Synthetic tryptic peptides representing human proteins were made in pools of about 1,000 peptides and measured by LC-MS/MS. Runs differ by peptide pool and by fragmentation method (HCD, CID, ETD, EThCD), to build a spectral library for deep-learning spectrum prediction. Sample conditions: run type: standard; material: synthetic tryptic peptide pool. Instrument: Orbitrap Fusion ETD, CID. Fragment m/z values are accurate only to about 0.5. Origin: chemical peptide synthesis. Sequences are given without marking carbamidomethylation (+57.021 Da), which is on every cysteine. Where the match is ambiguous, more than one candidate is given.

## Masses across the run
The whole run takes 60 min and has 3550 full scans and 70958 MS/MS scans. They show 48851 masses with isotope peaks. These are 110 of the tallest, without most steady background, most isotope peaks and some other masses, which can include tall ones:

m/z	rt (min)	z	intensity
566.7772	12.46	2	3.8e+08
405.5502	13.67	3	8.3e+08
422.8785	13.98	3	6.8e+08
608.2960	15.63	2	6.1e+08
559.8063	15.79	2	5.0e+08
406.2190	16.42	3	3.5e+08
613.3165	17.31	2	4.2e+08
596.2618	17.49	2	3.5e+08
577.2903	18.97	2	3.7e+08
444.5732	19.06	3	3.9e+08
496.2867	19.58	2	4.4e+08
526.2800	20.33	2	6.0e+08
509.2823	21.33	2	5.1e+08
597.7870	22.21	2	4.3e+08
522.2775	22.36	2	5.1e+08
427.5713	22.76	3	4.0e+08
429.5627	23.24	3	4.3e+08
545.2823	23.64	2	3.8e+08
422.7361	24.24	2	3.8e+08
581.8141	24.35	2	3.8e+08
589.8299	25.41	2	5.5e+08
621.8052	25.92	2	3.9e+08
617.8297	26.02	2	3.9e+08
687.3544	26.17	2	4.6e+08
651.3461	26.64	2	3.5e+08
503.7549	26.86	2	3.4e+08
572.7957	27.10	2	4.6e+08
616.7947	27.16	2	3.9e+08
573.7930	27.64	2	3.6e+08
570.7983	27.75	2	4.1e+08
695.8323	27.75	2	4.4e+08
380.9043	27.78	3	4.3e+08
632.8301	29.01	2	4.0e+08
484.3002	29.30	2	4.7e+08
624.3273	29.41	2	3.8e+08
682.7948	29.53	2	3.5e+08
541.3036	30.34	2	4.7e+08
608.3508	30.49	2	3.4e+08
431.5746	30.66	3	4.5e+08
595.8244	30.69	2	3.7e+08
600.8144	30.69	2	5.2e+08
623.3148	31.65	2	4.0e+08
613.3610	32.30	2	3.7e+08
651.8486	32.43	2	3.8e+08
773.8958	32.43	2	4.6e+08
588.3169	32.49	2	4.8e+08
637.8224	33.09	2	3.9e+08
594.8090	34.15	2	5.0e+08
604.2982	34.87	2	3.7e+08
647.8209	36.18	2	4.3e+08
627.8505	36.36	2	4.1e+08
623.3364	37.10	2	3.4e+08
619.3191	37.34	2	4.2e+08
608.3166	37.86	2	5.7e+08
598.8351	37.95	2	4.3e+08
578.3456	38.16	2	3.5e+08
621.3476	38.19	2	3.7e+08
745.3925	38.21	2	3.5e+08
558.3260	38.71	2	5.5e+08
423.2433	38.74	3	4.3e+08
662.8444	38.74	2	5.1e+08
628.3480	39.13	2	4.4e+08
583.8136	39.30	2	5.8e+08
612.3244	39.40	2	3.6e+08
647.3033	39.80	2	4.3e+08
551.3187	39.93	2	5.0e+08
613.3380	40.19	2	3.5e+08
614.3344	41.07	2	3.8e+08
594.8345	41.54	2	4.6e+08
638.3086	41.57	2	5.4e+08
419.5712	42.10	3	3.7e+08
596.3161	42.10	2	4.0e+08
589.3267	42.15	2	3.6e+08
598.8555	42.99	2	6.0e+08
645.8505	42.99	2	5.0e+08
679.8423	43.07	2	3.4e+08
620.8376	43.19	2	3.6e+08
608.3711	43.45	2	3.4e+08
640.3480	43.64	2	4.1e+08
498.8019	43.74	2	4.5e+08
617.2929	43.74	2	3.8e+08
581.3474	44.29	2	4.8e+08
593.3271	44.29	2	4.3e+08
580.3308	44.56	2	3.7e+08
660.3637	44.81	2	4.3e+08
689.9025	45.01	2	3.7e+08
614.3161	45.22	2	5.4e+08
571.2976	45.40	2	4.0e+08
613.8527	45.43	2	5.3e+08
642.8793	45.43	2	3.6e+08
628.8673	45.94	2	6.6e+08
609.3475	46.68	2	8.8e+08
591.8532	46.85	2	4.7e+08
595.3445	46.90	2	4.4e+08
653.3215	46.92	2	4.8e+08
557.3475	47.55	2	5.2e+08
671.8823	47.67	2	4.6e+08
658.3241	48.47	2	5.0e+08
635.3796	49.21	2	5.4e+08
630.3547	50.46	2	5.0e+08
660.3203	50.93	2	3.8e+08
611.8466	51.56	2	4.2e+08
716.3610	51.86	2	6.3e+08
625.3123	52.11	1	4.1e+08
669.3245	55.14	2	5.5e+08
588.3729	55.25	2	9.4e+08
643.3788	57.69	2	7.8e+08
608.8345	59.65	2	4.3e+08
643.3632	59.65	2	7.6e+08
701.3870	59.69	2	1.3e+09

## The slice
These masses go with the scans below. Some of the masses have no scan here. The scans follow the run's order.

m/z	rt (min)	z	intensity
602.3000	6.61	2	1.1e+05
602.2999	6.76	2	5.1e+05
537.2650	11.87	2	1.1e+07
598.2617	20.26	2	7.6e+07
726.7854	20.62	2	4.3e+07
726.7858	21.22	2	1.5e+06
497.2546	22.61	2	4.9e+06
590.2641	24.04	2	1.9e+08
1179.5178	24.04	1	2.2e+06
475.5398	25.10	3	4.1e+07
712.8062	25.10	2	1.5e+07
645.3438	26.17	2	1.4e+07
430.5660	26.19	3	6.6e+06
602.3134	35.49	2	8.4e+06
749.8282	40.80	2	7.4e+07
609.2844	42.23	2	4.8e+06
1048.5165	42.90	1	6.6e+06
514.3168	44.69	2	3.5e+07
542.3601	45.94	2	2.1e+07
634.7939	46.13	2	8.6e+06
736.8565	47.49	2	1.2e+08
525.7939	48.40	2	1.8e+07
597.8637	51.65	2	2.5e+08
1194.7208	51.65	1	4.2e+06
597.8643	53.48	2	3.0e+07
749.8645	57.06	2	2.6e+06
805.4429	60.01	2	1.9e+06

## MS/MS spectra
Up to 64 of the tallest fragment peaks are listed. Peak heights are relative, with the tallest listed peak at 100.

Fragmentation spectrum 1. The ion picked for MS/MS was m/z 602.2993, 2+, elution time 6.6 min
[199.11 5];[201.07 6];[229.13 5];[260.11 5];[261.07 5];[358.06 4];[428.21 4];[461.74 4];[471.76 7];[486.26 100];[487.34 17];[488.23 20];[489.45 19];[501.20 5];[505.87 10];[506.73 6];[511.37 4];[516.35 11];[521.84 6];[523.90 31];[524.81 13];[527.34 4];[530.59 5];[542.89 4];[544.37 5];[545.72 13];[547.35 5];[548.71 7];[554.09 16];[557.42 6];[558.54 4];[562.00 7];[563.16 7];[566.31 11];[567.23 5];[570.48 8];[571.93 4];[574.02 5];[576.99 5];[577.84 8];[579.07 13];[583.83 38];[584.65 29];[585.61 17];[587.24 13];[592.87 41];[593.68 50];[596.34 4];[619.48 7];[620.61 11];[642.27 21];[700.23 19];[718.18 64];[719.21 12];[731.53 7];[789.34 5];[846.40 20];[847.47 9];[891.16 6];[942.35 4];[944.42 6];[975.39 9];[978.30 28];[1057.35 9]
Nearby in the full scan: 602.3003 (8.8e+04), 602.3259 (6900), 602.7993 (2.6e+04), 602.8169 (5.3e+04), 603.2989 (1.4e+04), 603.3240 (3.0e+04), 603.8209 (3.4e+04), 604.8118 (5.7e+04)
Fragment assignments:
260.11: y2
486.26: y4
642.27: y6
789.34: y7
846.40: y8
975.39: y9
488.23: y9²⁺
229.13: b2
358.06: b3
562.00: b5
718.18: b7
944.42: b9
1057.35: b10
700.23: b7-H2O
201.07: a2
593.68: precursor-H2O²⁺
487.34: y4 13C
719.21: b7 13C
847.47: y8 13C
Best candidate: DIEGM[Oxidation]GVPEIK (99%)

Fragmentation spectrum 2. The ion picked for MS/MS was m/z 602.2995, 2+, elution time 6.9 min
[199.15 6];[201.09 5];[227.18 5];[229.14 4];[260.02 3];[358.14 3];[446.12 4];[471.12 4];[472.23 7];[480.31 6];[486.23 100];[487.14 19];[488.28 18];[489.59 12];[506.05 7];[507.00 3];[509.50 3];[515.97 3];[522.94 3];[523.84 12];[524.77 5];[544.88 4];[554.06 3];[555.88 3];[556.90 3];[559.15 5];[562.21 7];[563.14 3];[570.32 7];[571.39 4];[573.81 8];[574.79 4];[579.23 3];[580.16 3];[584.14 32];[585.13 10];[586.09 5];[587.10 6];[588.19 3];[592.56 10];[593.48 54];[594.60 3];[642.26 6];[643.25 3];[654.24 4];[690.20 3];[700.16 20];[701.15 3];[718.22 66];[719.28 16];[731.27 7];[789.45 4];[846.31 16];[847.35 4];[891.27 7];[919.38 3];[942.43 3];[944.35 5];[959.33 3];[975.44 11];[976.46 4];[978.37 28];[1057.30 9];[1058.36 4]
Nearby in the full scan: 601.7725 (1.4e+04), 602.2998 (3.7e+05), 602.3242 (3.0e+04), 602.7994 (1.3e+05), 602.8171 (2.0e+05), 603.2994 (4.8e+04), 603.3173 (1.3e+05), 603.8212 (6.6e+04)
The same precursor as scan 1 and at about the same time. The peaks in common include scan 1's b9, b10, y2, y4, y6, y7, y8 and y9.
Fragment assignments:
260.02: y2
486.23: y4
642.26: y6
789.45: y7
846.31: y8
975.44: y9
229.14: b2
358.14: b3
562.21: b5
718.22: b7
944.35: b9
1057.30: b10
700.16: b7-H2O
201.09: a2
690.20: a7
593.48: precursor-H2O²⁺
487.14: y4 13C
563.14: b5 13C
643.25: y6 13C
701.15: b7-H2O 13C
719.28: b7 13C
847.35: y8 13C
976.46: y9 13C
1058.36: b10 13C
Best candidate: DIEGM[Oxidation]GVPEIK (99%)

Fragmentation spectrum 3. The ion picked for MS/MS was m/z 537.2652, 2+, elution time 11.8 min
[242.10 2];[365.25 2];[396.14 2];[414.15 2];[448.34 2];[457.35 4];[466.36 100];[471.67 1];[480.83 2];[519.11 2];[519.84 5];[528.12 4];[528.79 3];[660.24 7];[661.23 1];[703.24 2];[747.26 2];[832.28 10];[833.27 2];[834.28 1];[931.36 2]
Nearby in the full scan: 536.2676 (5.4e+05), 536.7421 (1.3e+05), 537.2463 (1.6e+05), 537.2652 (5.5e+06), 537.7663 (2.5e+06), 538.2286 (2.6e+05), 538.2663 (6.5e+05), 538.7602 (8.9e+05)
Fragment assignments:
660.24: y5
832.28: y7
480.83: y8²⁺
242.10: b2
414.15: b4
396.14: b4-H2O
661.23: y5 13C
833.27: y7 13C
Best candidate: LQGDNLEER (80%)

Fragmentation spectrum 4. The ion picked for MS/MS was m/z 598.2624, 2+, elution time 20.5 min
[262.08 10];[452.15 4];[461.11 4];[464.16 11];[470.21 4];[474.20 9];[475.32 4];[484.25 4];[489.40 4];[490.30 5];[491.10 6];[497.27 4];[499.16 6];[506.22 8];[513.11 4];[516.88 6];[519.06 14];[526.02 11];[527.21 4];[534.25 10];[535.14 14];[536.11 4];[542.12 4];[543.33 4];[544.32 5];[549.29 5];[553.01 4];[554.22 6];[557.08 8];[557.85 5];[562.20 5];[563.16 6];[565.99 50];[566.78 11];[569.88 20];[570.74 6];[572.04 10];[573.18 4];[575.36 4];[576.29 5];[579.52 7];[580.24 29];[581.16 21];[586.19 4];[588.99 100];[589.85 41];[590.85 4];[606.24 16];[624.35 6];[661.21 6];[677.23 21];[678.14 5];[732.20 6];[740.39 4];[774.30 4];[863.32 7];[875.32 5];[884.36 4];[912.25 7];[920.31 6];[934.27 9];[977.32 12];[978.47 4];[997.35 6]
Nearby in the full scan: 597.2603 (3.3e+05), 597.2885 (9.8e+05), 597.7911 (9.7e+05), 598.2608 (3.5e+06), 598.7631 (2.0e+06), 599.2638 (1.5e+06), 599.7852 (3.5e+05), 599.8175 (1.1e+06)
Fragment assignments:
262.08: y2
464.16: y4
535.14: y5
606.24: y6
677.23: y7
863.32: y8
920.31: y9
977.32: y10
519.06: b5
661.21: b7
732.20: b8
934.27: b10
491.10: a5
562.20: a6
588.99: precursor-H2O²⁺
536.11: y5 13C
678.14: y7 13C
978.47: y10 13C
Best candidate: M[Oxidation]AGGWAAASDSR (99%)

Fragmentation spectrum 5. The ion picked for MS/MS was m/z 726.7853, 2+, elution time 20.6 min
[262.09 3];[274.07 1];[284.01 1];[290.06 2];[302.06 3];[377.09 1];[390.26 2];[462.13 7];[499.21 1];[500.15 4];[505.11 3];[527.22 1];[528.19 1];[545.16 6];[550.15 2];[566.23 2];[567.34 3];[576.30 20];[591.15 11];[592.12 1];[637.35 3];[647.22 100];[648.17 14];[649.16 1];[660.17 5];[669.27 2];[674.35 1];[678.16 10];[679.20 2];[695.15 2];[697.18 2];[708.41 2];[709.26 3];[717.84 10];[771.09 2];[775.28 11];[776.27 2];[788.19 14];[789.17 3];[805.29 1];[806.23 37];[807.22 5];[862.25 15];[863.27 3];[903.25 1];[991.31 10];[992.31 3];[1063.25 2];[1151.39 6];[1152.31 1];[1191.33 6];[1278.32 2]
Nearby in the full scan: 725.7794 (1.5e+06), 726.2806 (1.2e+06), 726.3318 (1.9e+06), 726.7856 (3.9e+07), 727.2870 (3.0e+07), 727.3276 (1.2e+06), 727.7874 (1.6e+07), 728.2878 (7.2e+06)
Fragment assignments:
262.09: y2
390.26: y3
550.15: y4
647.22: y5
775.28: y6
862.25: y7
991.31: y8
1151.39: y9
576.30: y9²⁺
669.27: y10²⁺
302.06: b2
462.13: b3
591.15: b4
678.16: b5
806.23: b6
903.25: b7
1191.33: b9
567.34: y9-H2O²⁺
284.01: b2-H2O
660.17: b5-H2O
788.19: b6-H2O
274.07: a2
717.84: precursor-H2O²⁺
592.12: b4 13C
648.17: y5 13C
679.20: b5 13C
776.27: y6 13C
807.22: b6 13C
863.27: y7 13C
992.31: y8 13C
1152.31: y9 13C
Best candidate: DWCESQPCQSR (99%)

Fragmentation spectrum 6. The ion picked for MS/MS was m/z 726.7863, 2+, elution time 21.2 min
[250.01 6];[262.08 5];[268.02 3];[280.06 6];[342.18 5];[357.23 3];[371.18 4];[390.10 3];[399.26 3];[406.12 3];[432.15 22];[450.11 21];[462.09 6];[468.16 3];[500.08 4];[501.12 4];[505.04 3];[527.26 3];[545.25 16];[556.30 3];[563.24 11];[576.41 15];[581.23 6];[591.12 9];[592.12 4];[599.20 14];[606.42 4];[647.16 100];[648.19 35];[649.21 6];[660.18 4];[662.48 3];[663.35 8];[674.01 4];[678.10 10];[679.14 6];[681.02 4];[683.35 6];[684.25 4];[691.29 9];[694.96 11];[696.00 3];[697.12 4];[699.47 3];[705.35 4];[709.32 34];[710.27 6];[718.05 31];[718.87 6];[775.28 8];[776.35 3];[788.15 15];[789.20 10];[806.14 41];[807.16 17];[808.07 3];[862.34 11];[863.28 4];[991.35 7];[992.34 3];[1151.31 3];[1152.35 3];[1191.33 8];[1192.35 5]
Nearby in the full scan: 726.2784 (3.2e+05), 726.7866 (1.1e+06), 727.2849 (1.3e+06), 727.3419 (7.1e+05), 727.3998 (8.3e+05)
Same precursor as scan 5. Recurring here: scan 5's y2, y3, y5, y6, y7, y8, y9 and y9²⁺.
Fragment assignments:
262.08: y2
390.10: y3
647.16: y5
775.28: y6
862.34: y7
432.15: y7²⁺
991.35: y8
1151.31: y9
576.41: y9²⁺
462.09: b3
591.12: b4
678.10: b5
806.14: b6
1191.33: b9
660.18: b5-H2O
788.15: b6-H2O
563.24: a4
718.05: precursor-H2O²⁺
592.12: b4 13C
648.19: y5 13C
776.35: y6 13C
807.16: b6 13C
863.28: y7 13C
992.34: y8 13C
1152.35: y9 13C
1192.35: b9 13C
Best candidate: DWCESQPCQSR (99%)

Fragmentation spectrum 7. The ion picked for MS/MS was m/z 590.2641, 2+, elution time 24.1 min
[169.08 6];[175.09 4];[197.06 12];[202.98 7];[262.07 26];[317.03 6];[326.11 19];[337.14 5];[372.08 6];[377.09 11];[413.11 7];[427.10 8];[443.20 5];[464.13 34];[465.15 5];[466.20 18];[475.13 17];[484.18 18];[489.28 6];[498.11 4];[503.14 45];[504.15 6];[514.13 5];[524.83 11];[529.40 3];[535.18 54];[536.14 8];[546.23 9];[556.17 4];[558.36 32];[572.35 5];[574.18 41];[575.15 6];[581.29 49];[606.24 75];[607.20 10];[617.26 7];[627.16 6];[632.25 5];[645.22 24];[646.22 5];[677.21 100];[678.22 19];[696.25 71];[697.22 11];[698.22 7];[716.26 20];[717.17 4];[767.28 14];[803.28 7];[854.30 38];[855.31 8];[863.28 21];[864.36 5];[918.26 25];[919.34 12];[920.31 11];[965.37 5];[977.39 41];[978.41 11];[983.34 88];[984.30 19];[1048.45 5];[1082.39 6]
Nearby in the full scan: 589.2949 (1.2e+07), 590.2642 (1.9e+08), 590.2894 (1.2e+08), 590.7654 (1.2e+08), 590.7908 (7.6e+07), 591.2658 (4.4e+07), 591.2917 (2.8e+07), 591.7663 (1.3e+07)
Against scan 4, this peptide measures about 16.00 Da lighter. Recurring here: scan 4's y2, y4, y5, y6, y7, y8, y9 and y10. Moved by the same mass: scan 4's b5 to 503.14, b7 to 645.22, b8 to 716.26, b10 to 918.26.
Fragment assignments:
262.07: y2
377.09: y3
464.13: y4
535.18: y5
606.24: y6
677.21: y7
863.28: y8
920.31: y9
977.39: y10
489.28: y10²⁺
1048.45: y11
524.83: y11²⁺
202.98: b2
317.03: b4
503.14: b5
574.18: b6
645.22: b7
716.26: b8
803.28: b9
918.26: b10
556.17: b6-H2O
627.16: b7-H2O
475.13: a5
546.23: a6
617.26: a7
581.29: precursor-H2O²⁺
465.15: y4 13C
504.15: b5 13C
536.14: y5 13C
575.15: b6 13C
607.20: y6 13C
646.22: b7 13C
678.22: y7 13C
717.17: b8 13C
864.36: y8 13C
919.34: b10 13C
978.41: y10 13C
Best candidate: MAGGWAAASDSR (99%)

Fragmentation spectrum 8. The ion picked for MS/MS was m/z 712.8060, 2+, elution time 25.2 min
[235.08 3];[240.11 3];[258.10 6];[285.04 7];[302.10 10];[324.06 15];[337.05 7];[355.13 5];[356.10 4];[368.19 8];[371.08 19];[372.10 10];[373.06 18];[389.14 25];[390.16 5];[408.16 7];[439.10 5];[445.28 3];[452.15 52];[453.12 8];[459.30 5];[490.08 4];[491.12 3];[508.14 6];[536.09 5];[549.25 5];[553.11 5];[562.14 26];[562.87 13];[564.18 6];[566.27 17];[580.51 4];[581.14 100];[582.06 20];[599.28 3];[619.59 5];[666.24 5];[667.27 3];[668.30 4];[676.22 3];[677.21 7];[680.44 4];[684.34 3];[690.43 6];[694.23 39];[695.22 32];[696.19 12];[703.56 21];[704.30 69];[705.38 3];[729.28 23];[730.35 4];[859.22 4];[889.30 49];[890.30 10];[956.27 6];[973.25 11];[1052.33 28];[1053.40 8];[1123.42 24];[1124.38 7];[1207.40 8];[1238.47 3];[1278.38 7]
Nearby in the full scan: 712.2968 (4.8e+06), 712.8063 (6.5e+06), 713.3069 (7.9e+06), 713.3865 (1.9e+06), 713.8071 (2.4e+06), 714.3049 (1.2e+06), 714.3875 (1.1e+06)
Fragment assignments:
452.15: y4
566.27: y5
729.28: y6
889.30: y7
445.28: y7²⁺
1052.33: y8
1123.42: y9
562.14: y9²⁺
1238.47: y10
302.10: b2
373.06: b3
536.09: b4
696.19: b5
859.22: b6
973.25: b7
1207.40: b9
1278.38: b10
337.05: y3-H2O
549.25: y5-NH3
285.04: b2-NH3
956.27: b7-NH3
508.14: a4
703.56: precursor-H2O²⁺
453.12: y4 13C
730.35: y6 13C
890.30: y7 13C
1124.38: y9 13C
Best candidate: WDAYCYNPHAK (99%)

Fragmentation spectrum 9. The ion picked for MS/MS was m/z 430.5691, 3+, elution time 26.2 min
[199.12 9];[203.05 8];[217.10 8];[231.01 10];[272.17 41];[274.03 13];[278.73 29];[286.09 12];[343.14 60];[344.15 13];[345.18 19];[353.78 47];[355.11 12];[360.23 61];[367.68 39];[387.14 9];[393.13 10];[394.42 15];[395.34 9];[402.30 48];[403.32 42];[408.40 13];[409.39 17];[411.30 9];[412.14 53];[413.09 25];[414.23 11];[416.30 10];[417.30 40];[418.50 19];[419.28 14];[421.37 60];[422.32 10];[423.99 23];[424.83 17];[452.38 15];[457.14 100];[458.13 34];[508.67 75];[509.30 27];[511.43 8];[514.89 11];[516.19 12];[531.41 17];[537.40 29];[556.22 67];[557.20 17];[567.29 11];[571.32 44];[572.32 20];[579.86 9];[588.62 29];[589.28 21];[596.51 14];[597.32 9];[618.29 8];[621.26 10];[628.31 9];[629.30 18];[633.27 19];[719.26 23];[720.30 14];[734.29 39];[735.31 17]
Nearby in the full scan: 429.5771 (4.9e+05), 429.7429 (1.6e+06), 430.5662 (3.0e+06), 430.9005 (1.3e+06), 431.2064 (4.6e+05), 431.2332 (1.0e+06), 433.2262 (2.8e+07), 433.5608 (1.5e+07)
Fragment assignments:
457.14: y3
556.22: y4
719.26: y5
360.23: y5²⁺
537.40: y8²⁺
217.10: b2
345.18: b3
571.32: b5
286.09: b5²⁺
734.29: b6
367.68: b6²⁺
417.30: b7²⁺
557.20: y4 13C
720.30: y5 13C
735.31: b6 13C
Best candidate: SEKIIYVYM[Oxidation]K (90%)

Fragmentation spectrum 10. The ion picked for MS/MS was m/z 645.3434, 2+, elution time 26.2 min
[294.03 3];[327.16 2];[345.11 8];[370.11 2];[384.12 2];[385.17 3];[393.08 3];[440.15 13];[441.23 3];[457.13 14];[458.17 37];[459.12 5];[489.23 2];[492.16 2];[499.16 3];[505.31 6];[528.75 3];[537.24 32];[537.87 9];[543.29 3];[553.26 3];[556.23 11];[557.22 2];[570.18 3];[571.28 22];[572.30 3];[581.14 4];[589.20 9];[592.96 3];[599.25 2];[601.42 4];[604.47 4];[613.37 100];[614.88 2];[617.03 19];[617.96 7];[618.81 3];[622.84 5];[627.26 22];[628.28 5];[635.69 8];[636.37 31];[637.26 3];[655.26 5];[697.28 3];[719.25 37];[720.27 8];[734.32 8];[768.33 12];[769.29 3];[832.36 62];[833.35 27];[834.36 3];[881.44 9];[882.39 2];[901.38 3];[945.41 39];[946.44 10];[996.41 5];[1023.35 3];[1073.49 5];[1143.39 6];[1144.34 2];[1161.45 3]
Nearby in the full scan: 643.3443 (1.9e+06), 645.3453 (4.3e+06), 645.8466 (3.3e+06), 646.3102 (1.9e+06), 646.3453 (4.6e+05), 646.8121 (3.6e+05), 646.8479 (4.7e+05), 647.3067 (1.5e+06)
Same neutral mass as scan 9, at another charge and at about the same time. Shared peaks include that scan's b3, b5, b6, y3, y4, y5 and y8²⁺.
Fragment assignments:
294.03: y2
457.13: y3
556.23: y4
719.25: y5
832.36: y6
945.41: y7
1073.49: y8
537.24: y8²⁺
345.11: b3
458.17: b4
571.28: b5
734.32: b6
996.41: b8
327.16: b3-H2O
553.26: b5-H2O
543.29: a5
440.15: b4-H2O or y3-NH3
636.37: precursor-H2O²⁺
459.12: b4 13C
557.22: y4 13C
572.30: b5 13C
720.27: y5 13C
946.44: y7 13C
Best candidate: SEKIIYVYM[Oxidation]K (99%)

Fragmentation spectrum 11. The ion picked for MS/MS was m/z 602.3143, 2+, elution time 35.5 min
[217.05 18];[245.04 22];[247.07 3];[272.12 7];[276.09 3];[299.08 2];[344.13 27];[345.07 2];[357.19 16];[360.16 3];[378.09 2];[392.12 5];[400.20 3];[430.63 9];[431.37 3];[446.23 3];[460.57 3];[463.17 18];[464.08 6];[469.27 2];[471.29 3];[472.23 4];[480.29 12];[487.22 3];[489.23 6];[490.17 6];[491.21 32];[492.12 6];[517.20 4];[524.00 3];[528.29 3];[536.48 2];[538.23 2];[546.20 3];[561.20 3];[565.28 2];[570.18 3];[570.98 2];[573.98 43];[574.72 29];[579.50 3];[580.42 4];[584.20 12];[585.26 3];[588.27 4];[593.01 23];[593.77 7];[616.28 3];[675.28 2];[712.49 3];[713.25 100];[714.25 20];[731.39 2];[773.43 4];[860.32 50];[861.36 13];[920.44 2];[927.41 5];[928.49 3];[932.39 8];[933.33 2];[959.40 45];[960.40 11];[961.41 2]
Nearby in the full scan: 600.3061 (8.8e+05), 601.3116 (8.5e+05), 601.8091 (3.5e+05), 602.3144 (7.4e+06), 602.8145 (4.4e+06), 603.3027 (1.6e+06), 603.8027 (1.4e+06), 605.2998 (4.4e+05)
Fragment assignments:
272.12: y2
616.28: y6
713.25: y7
357.19: y7²⁺
860.32: y8
430.63: y8²⁺
959.40: y9
480.29: y9²⁺
245.04: b2
344.13: b3
491.21: b4
588.27: b5
675.28: b6
932.39: b9
570.18: b5-H2O
217.05: a2
463.17: a4
593.01: precursor-H2O²⁺
492.12: b4 13C
714.25: y7 13C
861.36: y8 13C
933.33: b9 13C
960.40: y9 13C
Best candidate: [Acetyl]-MAVFPSSGLPR (99%)

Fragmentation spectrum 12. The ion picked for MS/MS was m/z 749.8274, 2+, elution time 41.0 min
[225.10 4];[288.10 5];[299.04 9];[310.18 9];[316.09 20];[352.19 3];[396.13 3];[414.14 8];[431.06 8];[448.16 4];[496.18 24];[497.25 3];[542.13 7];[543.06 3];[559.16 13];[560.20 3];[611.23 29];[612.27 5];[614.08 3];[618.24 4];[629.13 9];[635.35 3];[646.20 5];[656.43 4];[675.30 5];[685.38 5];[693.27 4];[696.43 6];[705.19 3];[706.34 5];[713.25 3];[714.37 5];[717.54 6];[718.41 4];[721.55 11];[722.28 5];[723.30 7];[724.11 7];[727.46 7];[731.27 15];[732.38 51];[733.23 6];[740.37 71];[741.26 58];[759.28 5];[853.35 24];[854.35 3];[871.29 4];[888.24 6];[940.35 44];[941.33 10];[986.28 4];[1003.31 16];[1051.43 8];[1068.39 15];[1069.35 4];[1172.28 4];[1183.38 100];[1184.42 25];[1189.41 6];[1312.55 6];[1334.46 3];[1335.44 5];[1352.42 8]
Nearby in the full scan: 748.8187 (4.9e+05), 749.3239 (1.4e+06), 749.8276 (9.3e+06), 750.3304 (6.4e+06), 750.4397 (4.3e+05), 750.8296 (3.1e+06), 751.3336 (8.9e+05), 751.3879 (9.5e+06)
Fragment assignments:
310.18: y2
496.18: y3
611.23: y4
740.37: y5
853.35: y6
940.35: y7
1068.39: y8
1183.38: y9
1312.55: y10
316.09: b2
431.06: b3
559.16: b4
646.20: b5
759.28: b6
888.24: b7
1003.31: b8
1189.41: b9
1352.42: b10
722.28: y5-H2O
723.30: y5-NH3
1051.43: y8-NH3
299.04: b2-NH3
542.13: b4-NH3
629.13: b5-NH3
871.29: b7-NH3
986.28: b8-NH3
1334.46: b10-H2O
1335.44: b10-NH3
288.10: a2
618.24: a5
731.27: a6
497.25: y3 13C
543.06: b4-NH3 13C
560.20: b4 13C
612.27: y4 13C
854.35: y6 13C
941.33: y7 13C
1069.35: y8 13C
1184.42: y9 13C
Best candidate: WEDQSIEDWYK (99%)

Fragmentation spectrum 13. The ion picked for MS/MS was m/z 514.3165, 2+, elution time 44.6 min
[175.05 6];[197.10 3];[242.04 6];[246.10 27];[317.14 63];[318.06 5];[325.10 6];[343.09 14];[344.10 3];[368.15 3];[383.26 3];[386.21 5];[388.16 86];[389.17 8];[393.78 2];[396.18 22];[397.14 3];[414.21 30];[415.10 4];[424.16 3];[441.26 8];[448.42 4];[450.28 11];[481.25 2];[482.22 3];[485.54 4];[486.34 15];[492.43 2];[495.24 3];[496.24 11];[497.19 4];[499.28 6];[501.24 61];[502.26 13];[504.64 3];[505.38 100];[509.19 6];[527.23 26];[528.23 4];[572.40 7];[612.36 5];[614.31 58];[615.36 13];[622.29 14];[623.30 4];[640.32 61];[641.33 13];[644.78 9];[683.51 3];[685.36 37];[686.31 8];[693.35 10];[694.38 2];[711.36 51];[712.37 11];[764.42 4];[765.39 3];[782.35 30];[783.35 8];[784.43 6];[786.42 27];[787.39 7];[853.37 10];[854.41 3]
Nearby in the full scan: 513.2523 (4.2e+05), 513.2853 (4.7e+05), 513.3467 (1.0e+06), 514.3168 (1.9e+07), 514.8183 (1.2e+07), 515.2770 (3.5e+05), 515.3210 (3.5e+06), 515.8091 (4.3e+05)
Fragment assignments:
175.05: y1
246.10: y2
317.14: y3
388.16: y4
501.24: y5
614.31: y6
414.21: b4
527.23: b5
640.32: b6
711.36: b7
782.35: b8
853.37: b9
197.10: b2-H2O
396.18: b4-H2O
509.19: b5-H2O
622.29: b6-H2O
693.35: b7-H2O
764.42: b8-H2O
386.21: a4
499.28: a5
612.36: a6
505.38: precursor-H2O²⁺
389.17: y4 13C
415.10: b4 13C
502.26: y5 13C
528.23: b5 13C
615.36: y6 13C
641.33: b6 13C
712.37: b7 13C
783.35: b8 13C
854.41: b9 13C
Best candidate: LTAQLLAAAR (40%); LTALQLAAAR (35%)
These differ by one swap of neighbours.

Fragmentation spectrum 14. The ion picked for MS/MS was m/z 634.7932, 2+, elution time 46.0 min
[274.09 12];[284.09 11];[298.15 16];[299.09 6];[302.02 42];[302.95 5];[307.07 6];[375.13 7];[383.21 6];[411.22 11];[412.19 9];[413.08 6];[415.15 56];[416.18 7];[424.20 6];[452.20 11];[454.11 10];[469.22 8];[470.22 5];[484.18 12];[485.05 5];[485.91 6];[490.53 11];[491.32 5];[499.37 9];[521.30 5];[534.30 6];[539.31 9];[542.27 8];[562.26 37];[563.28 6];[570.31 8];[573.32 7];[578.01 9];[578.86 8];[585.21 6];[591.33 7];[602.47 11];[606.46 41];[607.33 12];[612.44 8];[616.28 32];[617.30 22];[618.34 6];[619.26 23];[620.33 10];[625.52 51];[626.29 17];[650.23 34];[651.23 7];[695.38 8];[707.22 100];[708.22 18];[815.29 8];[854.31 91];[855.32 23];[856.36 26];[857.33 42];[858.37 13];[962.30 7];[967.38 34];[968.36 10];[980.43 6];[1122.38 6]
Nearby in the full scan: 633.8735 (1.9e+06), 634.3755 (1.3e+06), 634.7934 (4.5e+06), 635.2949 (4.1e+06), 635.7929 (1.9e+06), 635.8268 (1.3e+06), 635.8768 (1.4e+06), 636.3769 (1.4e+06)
Fragment assignments:
307.07: y2
454.11: y3
650.23: y5
707.22: y6
854.31: y7
967.38: y8
484.18: y8²⁺
302.02: b2
415.15: b3
562.26: b4
619.26: b5
815.29: b7
962.30: b8
1122.38: b9
284.09: b2-H2O
274.09: a2
534.30: a4
625.52: precursor-H2O²⁺
416.18: b3 13C
563.28: b4 13C
620.33: b5 13C
651.23: y5 13C
708.22: y6 13C
855.32: y7 13C
968.36: y8 13C
Best candidate: DWLFGPVM[Oxidation]CK (99%)

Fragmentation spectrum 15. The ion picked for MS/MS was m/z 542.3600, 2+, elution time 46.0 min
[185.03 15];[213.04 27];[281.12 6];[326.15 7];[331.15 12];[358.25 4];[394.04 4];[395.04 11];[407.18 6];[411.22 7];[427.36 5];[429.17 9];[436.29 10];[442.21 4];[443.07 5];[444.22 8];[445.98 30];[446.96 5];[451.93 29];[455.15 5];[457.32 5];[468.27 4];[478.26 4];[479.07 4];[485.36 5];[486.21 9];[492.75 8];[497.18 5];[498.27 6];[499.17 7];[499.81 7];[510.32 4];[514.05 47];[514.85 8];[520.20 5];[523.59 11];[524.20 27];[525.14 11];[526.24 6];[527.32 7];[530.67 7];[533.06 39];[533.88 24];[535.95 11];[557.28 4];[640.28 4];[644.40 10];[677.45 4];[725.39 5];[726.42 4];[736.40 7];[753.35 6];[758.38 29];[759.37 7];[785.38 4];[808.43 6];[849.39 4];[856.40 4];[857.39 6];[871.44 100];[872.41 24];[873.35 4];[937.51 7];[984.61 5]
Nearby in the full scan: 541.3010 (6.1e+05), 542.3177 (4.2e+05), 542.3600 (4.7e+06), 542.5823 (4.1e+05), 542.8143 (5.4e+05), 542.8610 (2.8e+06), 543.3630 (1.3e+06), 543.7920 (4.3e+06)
Fragment assignments:
331.15: y3
444.22: y4
557.28: y5
644.40: y6
758.38: y7
871.44: y8
436.29: y8²⁺
984.61: y9
492.75: y9²⁺
213.04: b2
326.15: b3
527.32: b5
640.28: b6
753.35: b7
937.51: b9
736.40: b7-NH3
849.39: b8-NH3
185.03: a2
725.39: a7
533.06: precursor-H2O²⁺
759.37: y7 13C
872.41: y8 13C
Best candidate: VLLNSLILAK (99%)

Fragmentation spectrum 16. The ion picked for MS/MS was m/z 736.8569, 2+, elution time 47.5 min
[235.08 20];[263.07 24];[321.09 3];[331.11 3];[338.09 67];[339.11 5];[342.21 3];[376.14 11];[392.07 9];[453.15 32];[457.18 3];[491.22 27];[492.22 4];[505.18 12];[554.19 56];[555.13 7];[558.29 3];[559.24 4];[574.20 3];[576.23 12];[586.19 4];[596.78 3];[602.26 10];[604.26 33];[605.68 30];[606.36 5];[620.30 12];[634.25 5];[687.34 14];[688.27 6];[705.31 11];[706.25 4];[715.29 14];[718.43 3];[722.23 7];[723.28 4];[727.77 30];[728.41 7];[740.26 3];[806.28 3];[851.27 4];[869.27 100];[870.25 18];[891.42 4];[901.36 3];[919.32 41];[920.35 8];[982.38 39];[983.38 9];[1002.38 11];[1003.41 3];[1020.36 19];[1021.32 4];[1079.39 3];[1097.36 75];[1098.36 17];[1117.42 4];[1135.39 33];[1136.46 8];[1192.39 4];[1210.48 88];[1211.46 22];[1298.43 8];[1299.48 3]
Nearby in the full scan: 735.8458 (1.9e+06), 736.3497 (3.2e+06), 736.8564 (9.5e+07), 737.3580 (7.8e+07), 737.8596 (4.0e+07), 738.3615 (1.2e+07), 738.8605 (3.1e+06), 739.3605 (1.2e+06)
Fragment assignments:
338.09: y2
453.15: y3
554.19: y4
740.26: y5
869.27: y6
982.38: y7
1097.36: y8
1210.48: y9
605.68: y9²⁺
687.34: y10²⁺
263.07: b2
376.14: b3
491.22: b4
604.26: b5
919.32: b7
1020.36: b8
1135.39: b9
1298.43: b10
321.09: y2-NH3
722.23: y5-H2O
851.27: y6-H2O
1079.39: y8-H2O
1192.39: y9-H2O
586.19: b5-H2O
715.29: b6-H2O
901.36: b7-H2O
1002.38: b8-H2O
1117.42: b9-H2O
235.08: a2
576.23: a5
705.31: a6
891.42: a7
727.77: precursor-H2O²⁺
492.22: b4 13C
555.13: y4 13C
870.25: y6 13C
920.35: b7 13C
983.38: y7 13C
1021.32: b8 13C
1098.36: y8 13C
1136.46: b9 13C
1211.46: y9 13C
1299.48: b10 13C
Best candidate: VYLDLEWTDYR (99%)

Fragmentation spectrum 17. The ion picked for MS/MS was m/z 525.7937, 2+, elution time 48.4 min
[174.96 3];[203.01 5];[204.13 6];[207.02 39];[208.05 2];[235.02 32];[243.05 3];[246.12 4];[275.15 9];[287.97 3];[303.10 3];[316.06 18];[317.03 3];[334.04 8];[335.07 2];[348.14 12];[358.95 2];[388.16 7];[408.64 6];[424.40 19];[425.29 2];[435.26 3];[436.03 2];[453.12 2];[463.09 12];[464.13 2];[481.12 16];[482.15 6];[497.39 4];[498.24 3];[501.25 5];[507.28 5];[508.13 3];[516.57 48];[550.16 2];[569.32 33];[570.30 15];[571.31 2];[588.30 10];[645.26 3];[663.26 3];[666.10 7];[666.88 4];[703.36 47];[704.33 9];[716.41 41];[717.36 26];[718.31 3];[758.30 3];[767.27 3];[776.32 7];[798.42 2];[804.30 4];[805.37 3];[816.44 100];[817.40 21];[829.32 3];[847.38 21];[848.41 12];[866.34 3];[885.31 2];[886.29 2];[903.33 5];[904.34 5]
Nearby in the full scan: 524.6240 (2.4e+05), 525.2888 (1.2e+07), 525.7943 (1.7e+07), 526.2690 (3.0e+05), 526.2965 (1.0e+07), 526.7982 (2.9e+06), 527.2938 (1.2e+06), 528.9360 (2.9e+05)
Fragment assignments:
204.13: y2
275.15: y3
388.16: y4
501.25: y5
588.30: y6
703.36: y7
816.44: y8
408.64: y8²⁺
235.02: b2
348.14: b3
463.09: b4
550.16: b5
663.26: b6
776.32: b7
847.38: b8
798.42: y8-H2O
645.26: b6-H2O
758.30: b7-H2O
829.32: b8-H2O
207.02: a2
516.57: precursor-H2O²⁺
464.13: b4 13C
704.33: y7 13C
817.40: y8 13C
848.41: b8 13C
Best candidate: FSIDSILAGK (99%)

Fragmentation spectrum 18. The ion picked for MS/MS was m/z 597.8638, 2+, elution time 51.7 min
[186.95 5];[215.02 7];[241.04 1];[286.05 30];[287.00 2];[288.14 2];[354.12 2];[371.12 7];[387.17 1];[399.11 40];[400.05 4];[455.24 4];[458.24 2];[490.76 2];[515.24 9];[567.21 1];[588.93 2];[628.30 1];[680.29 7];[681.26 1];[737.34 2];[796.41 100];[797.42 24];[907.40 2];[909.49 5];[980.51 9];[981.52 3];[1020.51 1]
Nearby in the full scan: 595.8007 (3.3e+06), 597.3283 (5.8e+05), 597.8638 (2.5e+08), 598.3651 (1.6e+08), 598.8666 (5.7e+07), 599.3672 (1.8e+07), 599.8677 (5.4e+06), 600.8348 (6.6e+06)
Fragment assignments:
288.14: y2
387.17: y3
458.24: y4
515.24: y5
628.30: y6
796.41: y8
909.49: y9
455.24: y9²⁺
980.51: y10
490.76: y10²⁺
215.02: b2
286.05: b3
399.11: b4
567.21: b6
680.29: b7
737.34: b8
907.40: b10
1020.51: b11
186.95: a2
371.12: a4
588.93: precursor-H2O²⁺
400.05: b4 13C
797.42: y8 13C
981.52: y10 13C
Best candidate: DVALPALGAVLR (99%)

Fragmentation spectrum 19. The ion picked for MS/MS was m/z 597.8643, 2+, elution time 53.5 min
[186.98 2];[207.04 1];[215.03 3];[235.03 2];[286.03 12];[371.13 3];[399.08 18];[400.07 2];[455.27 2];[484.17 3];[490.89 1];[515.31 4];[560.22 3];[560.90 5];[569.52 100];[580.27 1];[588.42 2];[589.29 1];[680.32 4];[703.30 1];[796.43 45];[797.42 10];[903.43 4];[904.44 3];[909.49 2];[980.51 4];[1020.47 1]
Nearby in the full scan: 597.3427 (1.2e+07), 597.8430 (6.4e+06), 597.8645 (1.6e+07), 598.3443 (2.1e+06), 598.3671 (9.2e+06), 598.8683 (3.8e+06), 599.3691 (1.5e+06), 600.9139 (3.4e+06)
Same precursor as scan 18, but 2 min later. The peaks in common include scan 18's b2, b3, b4, b7, b11, y5, y8 and y10.
Fragment assignments:
515.31: y5
796.43: y8
980.51: y10
215.03: b2
286.03: b3
399.08: b4
680.32: b7
1020.47: b11
186.98: a2
371.13: a4
400.07: b4 13C
797.42: y8 13C
Best candidate: DVALPALGAVLR (90%)

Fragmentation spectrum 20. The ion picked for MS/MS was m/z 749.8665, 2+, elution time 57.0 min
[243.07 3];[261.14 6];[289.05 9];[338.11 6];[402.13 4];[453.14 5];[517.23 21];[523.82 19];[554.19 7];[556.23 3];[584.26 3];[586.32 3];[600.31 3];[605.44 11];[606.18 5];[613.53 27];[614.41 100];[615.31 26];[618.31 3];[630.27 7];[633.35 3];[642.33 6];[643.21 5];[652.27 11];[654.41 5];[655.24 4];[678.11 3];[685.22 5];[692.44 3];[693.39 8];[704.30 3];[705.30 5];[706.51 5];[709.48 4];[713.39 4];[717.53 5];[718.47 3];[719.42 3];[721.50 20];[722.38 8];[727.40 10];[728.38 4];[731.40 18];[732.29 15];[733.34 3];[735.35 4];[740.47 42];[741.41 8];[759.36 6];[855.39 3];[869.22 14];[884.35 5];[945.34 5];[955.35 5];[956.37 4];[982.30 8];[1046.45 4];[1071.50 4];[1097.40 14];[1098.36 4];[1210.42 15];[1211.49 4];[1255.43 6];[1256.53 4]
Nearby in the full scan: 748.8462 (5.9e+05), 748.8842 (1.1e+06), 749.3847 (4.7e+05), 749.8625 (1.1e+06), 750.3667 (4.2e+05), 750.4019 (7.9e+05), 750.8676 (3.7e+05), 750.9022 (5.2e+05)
Against scan 16, this peptide measures about 26.02 Da heavier. The peaks in common include that scan's y2, y3, y4, y6, y7, y8 and y9. Moved by the same mass: scan 16's b2 to 289.05, b3 to 402.13, b4 to 517.23, b5 to 630.27, b7 to 945.34.
Fragment assignments:
338.11: y2
453.14: y3
554.19: y4
869.22: y6
982.30: y7
1097.40: y8
1210.42: y9
289.05: b2
402.13: b3
517.23: b4
630.27: b5
759.36: b6
945.34: b7
1046.45: b8
261.14: a2
731.40: a6
1098.36: y8 13C
1211.49: y9 13C
Best candidate: [Delta:H(2)C(2)]-VYLDLEWTDYR (85%)

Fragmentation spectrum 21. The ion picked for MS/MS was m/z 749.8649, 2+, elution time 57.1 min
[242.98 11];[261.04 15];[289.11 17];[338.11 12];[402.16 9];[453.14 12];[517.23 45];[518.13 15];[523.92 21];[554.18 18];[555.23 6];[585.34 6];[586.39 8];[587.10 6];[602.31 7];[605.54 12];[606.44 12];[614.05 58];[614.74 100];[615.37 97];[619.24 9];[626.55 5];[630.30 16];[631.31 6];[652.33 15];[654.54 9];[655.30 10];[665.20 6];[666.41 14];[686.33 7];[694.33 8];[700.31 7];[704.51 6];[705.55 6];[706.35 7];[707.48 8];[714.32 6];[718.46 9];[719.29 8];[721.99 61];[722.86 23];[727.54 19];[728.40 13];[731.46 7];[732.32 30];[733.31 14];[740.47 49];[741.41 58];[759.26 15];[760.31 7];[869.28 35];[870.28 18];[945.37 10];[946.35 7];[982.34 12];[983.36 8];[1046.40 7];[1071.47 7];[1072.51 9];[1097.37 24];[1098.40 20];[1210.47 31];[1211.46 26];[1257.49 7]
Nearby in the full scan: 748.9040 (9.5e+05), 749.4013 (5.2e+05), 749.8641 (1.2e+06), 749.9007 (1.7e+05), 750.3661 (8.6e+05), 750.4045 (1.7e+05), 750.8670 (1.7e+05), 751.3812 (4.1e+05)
The same precursor as scan 20 and at about the same time. Recurring here: scan 20's b8, y2, y3, y4, y6, y7, y8 and y9.
Fragment assignments:
338.11: y2
453.14: y3
554.18: y4
869.28: y6
982.34: y7
1097.37: y8
1210.47: y9
289.11: b2
402.16: b3
517.23: b4
630.30: b5
759.26: b6
945.37: b7
1046.40: b8
261.04: a2
602.31: a5
518.13: b4 13C
555.23: y4 13C
631.31: b5 13C
760.31: b6 13C
870.28: y6 13C
946.35: b7 13C
983.36: y7 13C
1098.40: y8 13C
1211.46: y9 13C
Best candidate: [Delta:H(2)C(2)]-VYLDLEWTDYR (75%)

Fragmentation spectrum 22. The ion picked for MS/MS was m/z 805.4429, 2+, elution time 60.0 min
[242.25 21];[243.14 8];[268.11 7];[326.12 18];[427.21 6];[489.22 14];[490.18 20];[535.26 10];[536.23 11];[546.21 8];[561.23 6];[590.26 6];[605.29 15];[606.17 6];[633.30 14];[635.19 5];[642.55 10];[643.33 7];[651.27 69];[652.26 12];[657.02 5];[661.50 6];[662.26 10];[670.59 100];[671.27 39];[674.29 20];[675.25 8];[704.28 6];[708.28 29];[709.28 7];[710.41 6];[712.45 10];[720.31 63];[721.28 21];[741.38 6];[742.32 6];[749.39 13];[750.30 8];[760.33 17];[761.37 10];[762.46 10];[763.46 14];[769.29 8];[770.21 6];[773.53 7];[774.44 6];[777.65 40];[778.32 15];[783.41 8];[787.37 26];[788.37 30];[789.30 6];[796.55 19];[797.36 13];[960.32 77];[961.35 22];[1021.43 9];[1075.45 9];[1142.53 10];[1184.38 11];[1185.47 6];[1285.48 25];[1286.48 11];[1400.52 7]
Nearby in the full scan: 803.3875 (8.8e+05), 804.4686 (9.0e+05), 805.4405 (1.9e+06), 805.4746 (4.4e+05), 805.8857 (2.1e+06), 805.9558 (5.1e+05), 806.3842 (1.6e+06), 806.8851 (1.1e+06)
Fragment assignments: none
Best candidate: unassigned

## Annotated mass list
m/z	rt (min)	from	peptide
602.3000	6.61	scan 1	DIEGM[Oxidation]GVPEIK
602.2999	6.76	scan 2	DIEGM[Oxidation]GVPEIK
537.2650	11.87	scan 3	LQGDNLEER (uncertain)
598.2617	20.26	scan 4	M[Oxidation]AGGWAAASDSR
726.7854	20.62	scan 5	DWCESQPCQSR
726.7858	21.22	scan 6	DWCESQPCQSR
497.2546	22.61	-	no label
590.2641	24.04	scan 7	MAGGWAAASDSR
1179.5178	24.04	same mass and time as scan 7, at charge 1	MAGGWAAASDSR
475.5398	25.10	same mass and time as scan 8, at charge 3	WDAYCYNPHAK
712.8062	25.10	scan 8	WDAYCYNPHAK
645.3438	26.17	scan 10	SEKIIYVYM[Oxidation]K
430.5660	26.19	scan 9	SEKIIYVYM[Oxidation]K
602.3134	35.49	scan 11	[Acetyl]-MAVFPSSGLPR
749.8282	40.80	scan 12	WEDQSIEDWYK
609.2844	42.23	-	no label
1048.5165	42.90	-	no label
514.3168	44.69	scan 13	LTAQLLAAAR (only a guess)
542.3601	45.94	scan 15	VLLNSLILAK
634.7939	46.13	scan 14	DWLFGPVM[Oxidation]CK
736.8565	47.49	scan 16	VYLDLEWTDYR
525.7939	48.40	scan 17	FSIDSILAGK
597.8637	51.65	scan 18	DVALPALGAVLR
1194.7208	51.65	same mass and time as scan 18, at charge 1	DVALPALGAVLR
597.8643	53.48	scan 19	DVALPALGAVLR
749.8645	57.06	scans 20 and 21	[Delta:H(2)C(2)]-VYLDLEWTDYR
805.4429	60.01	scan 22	no label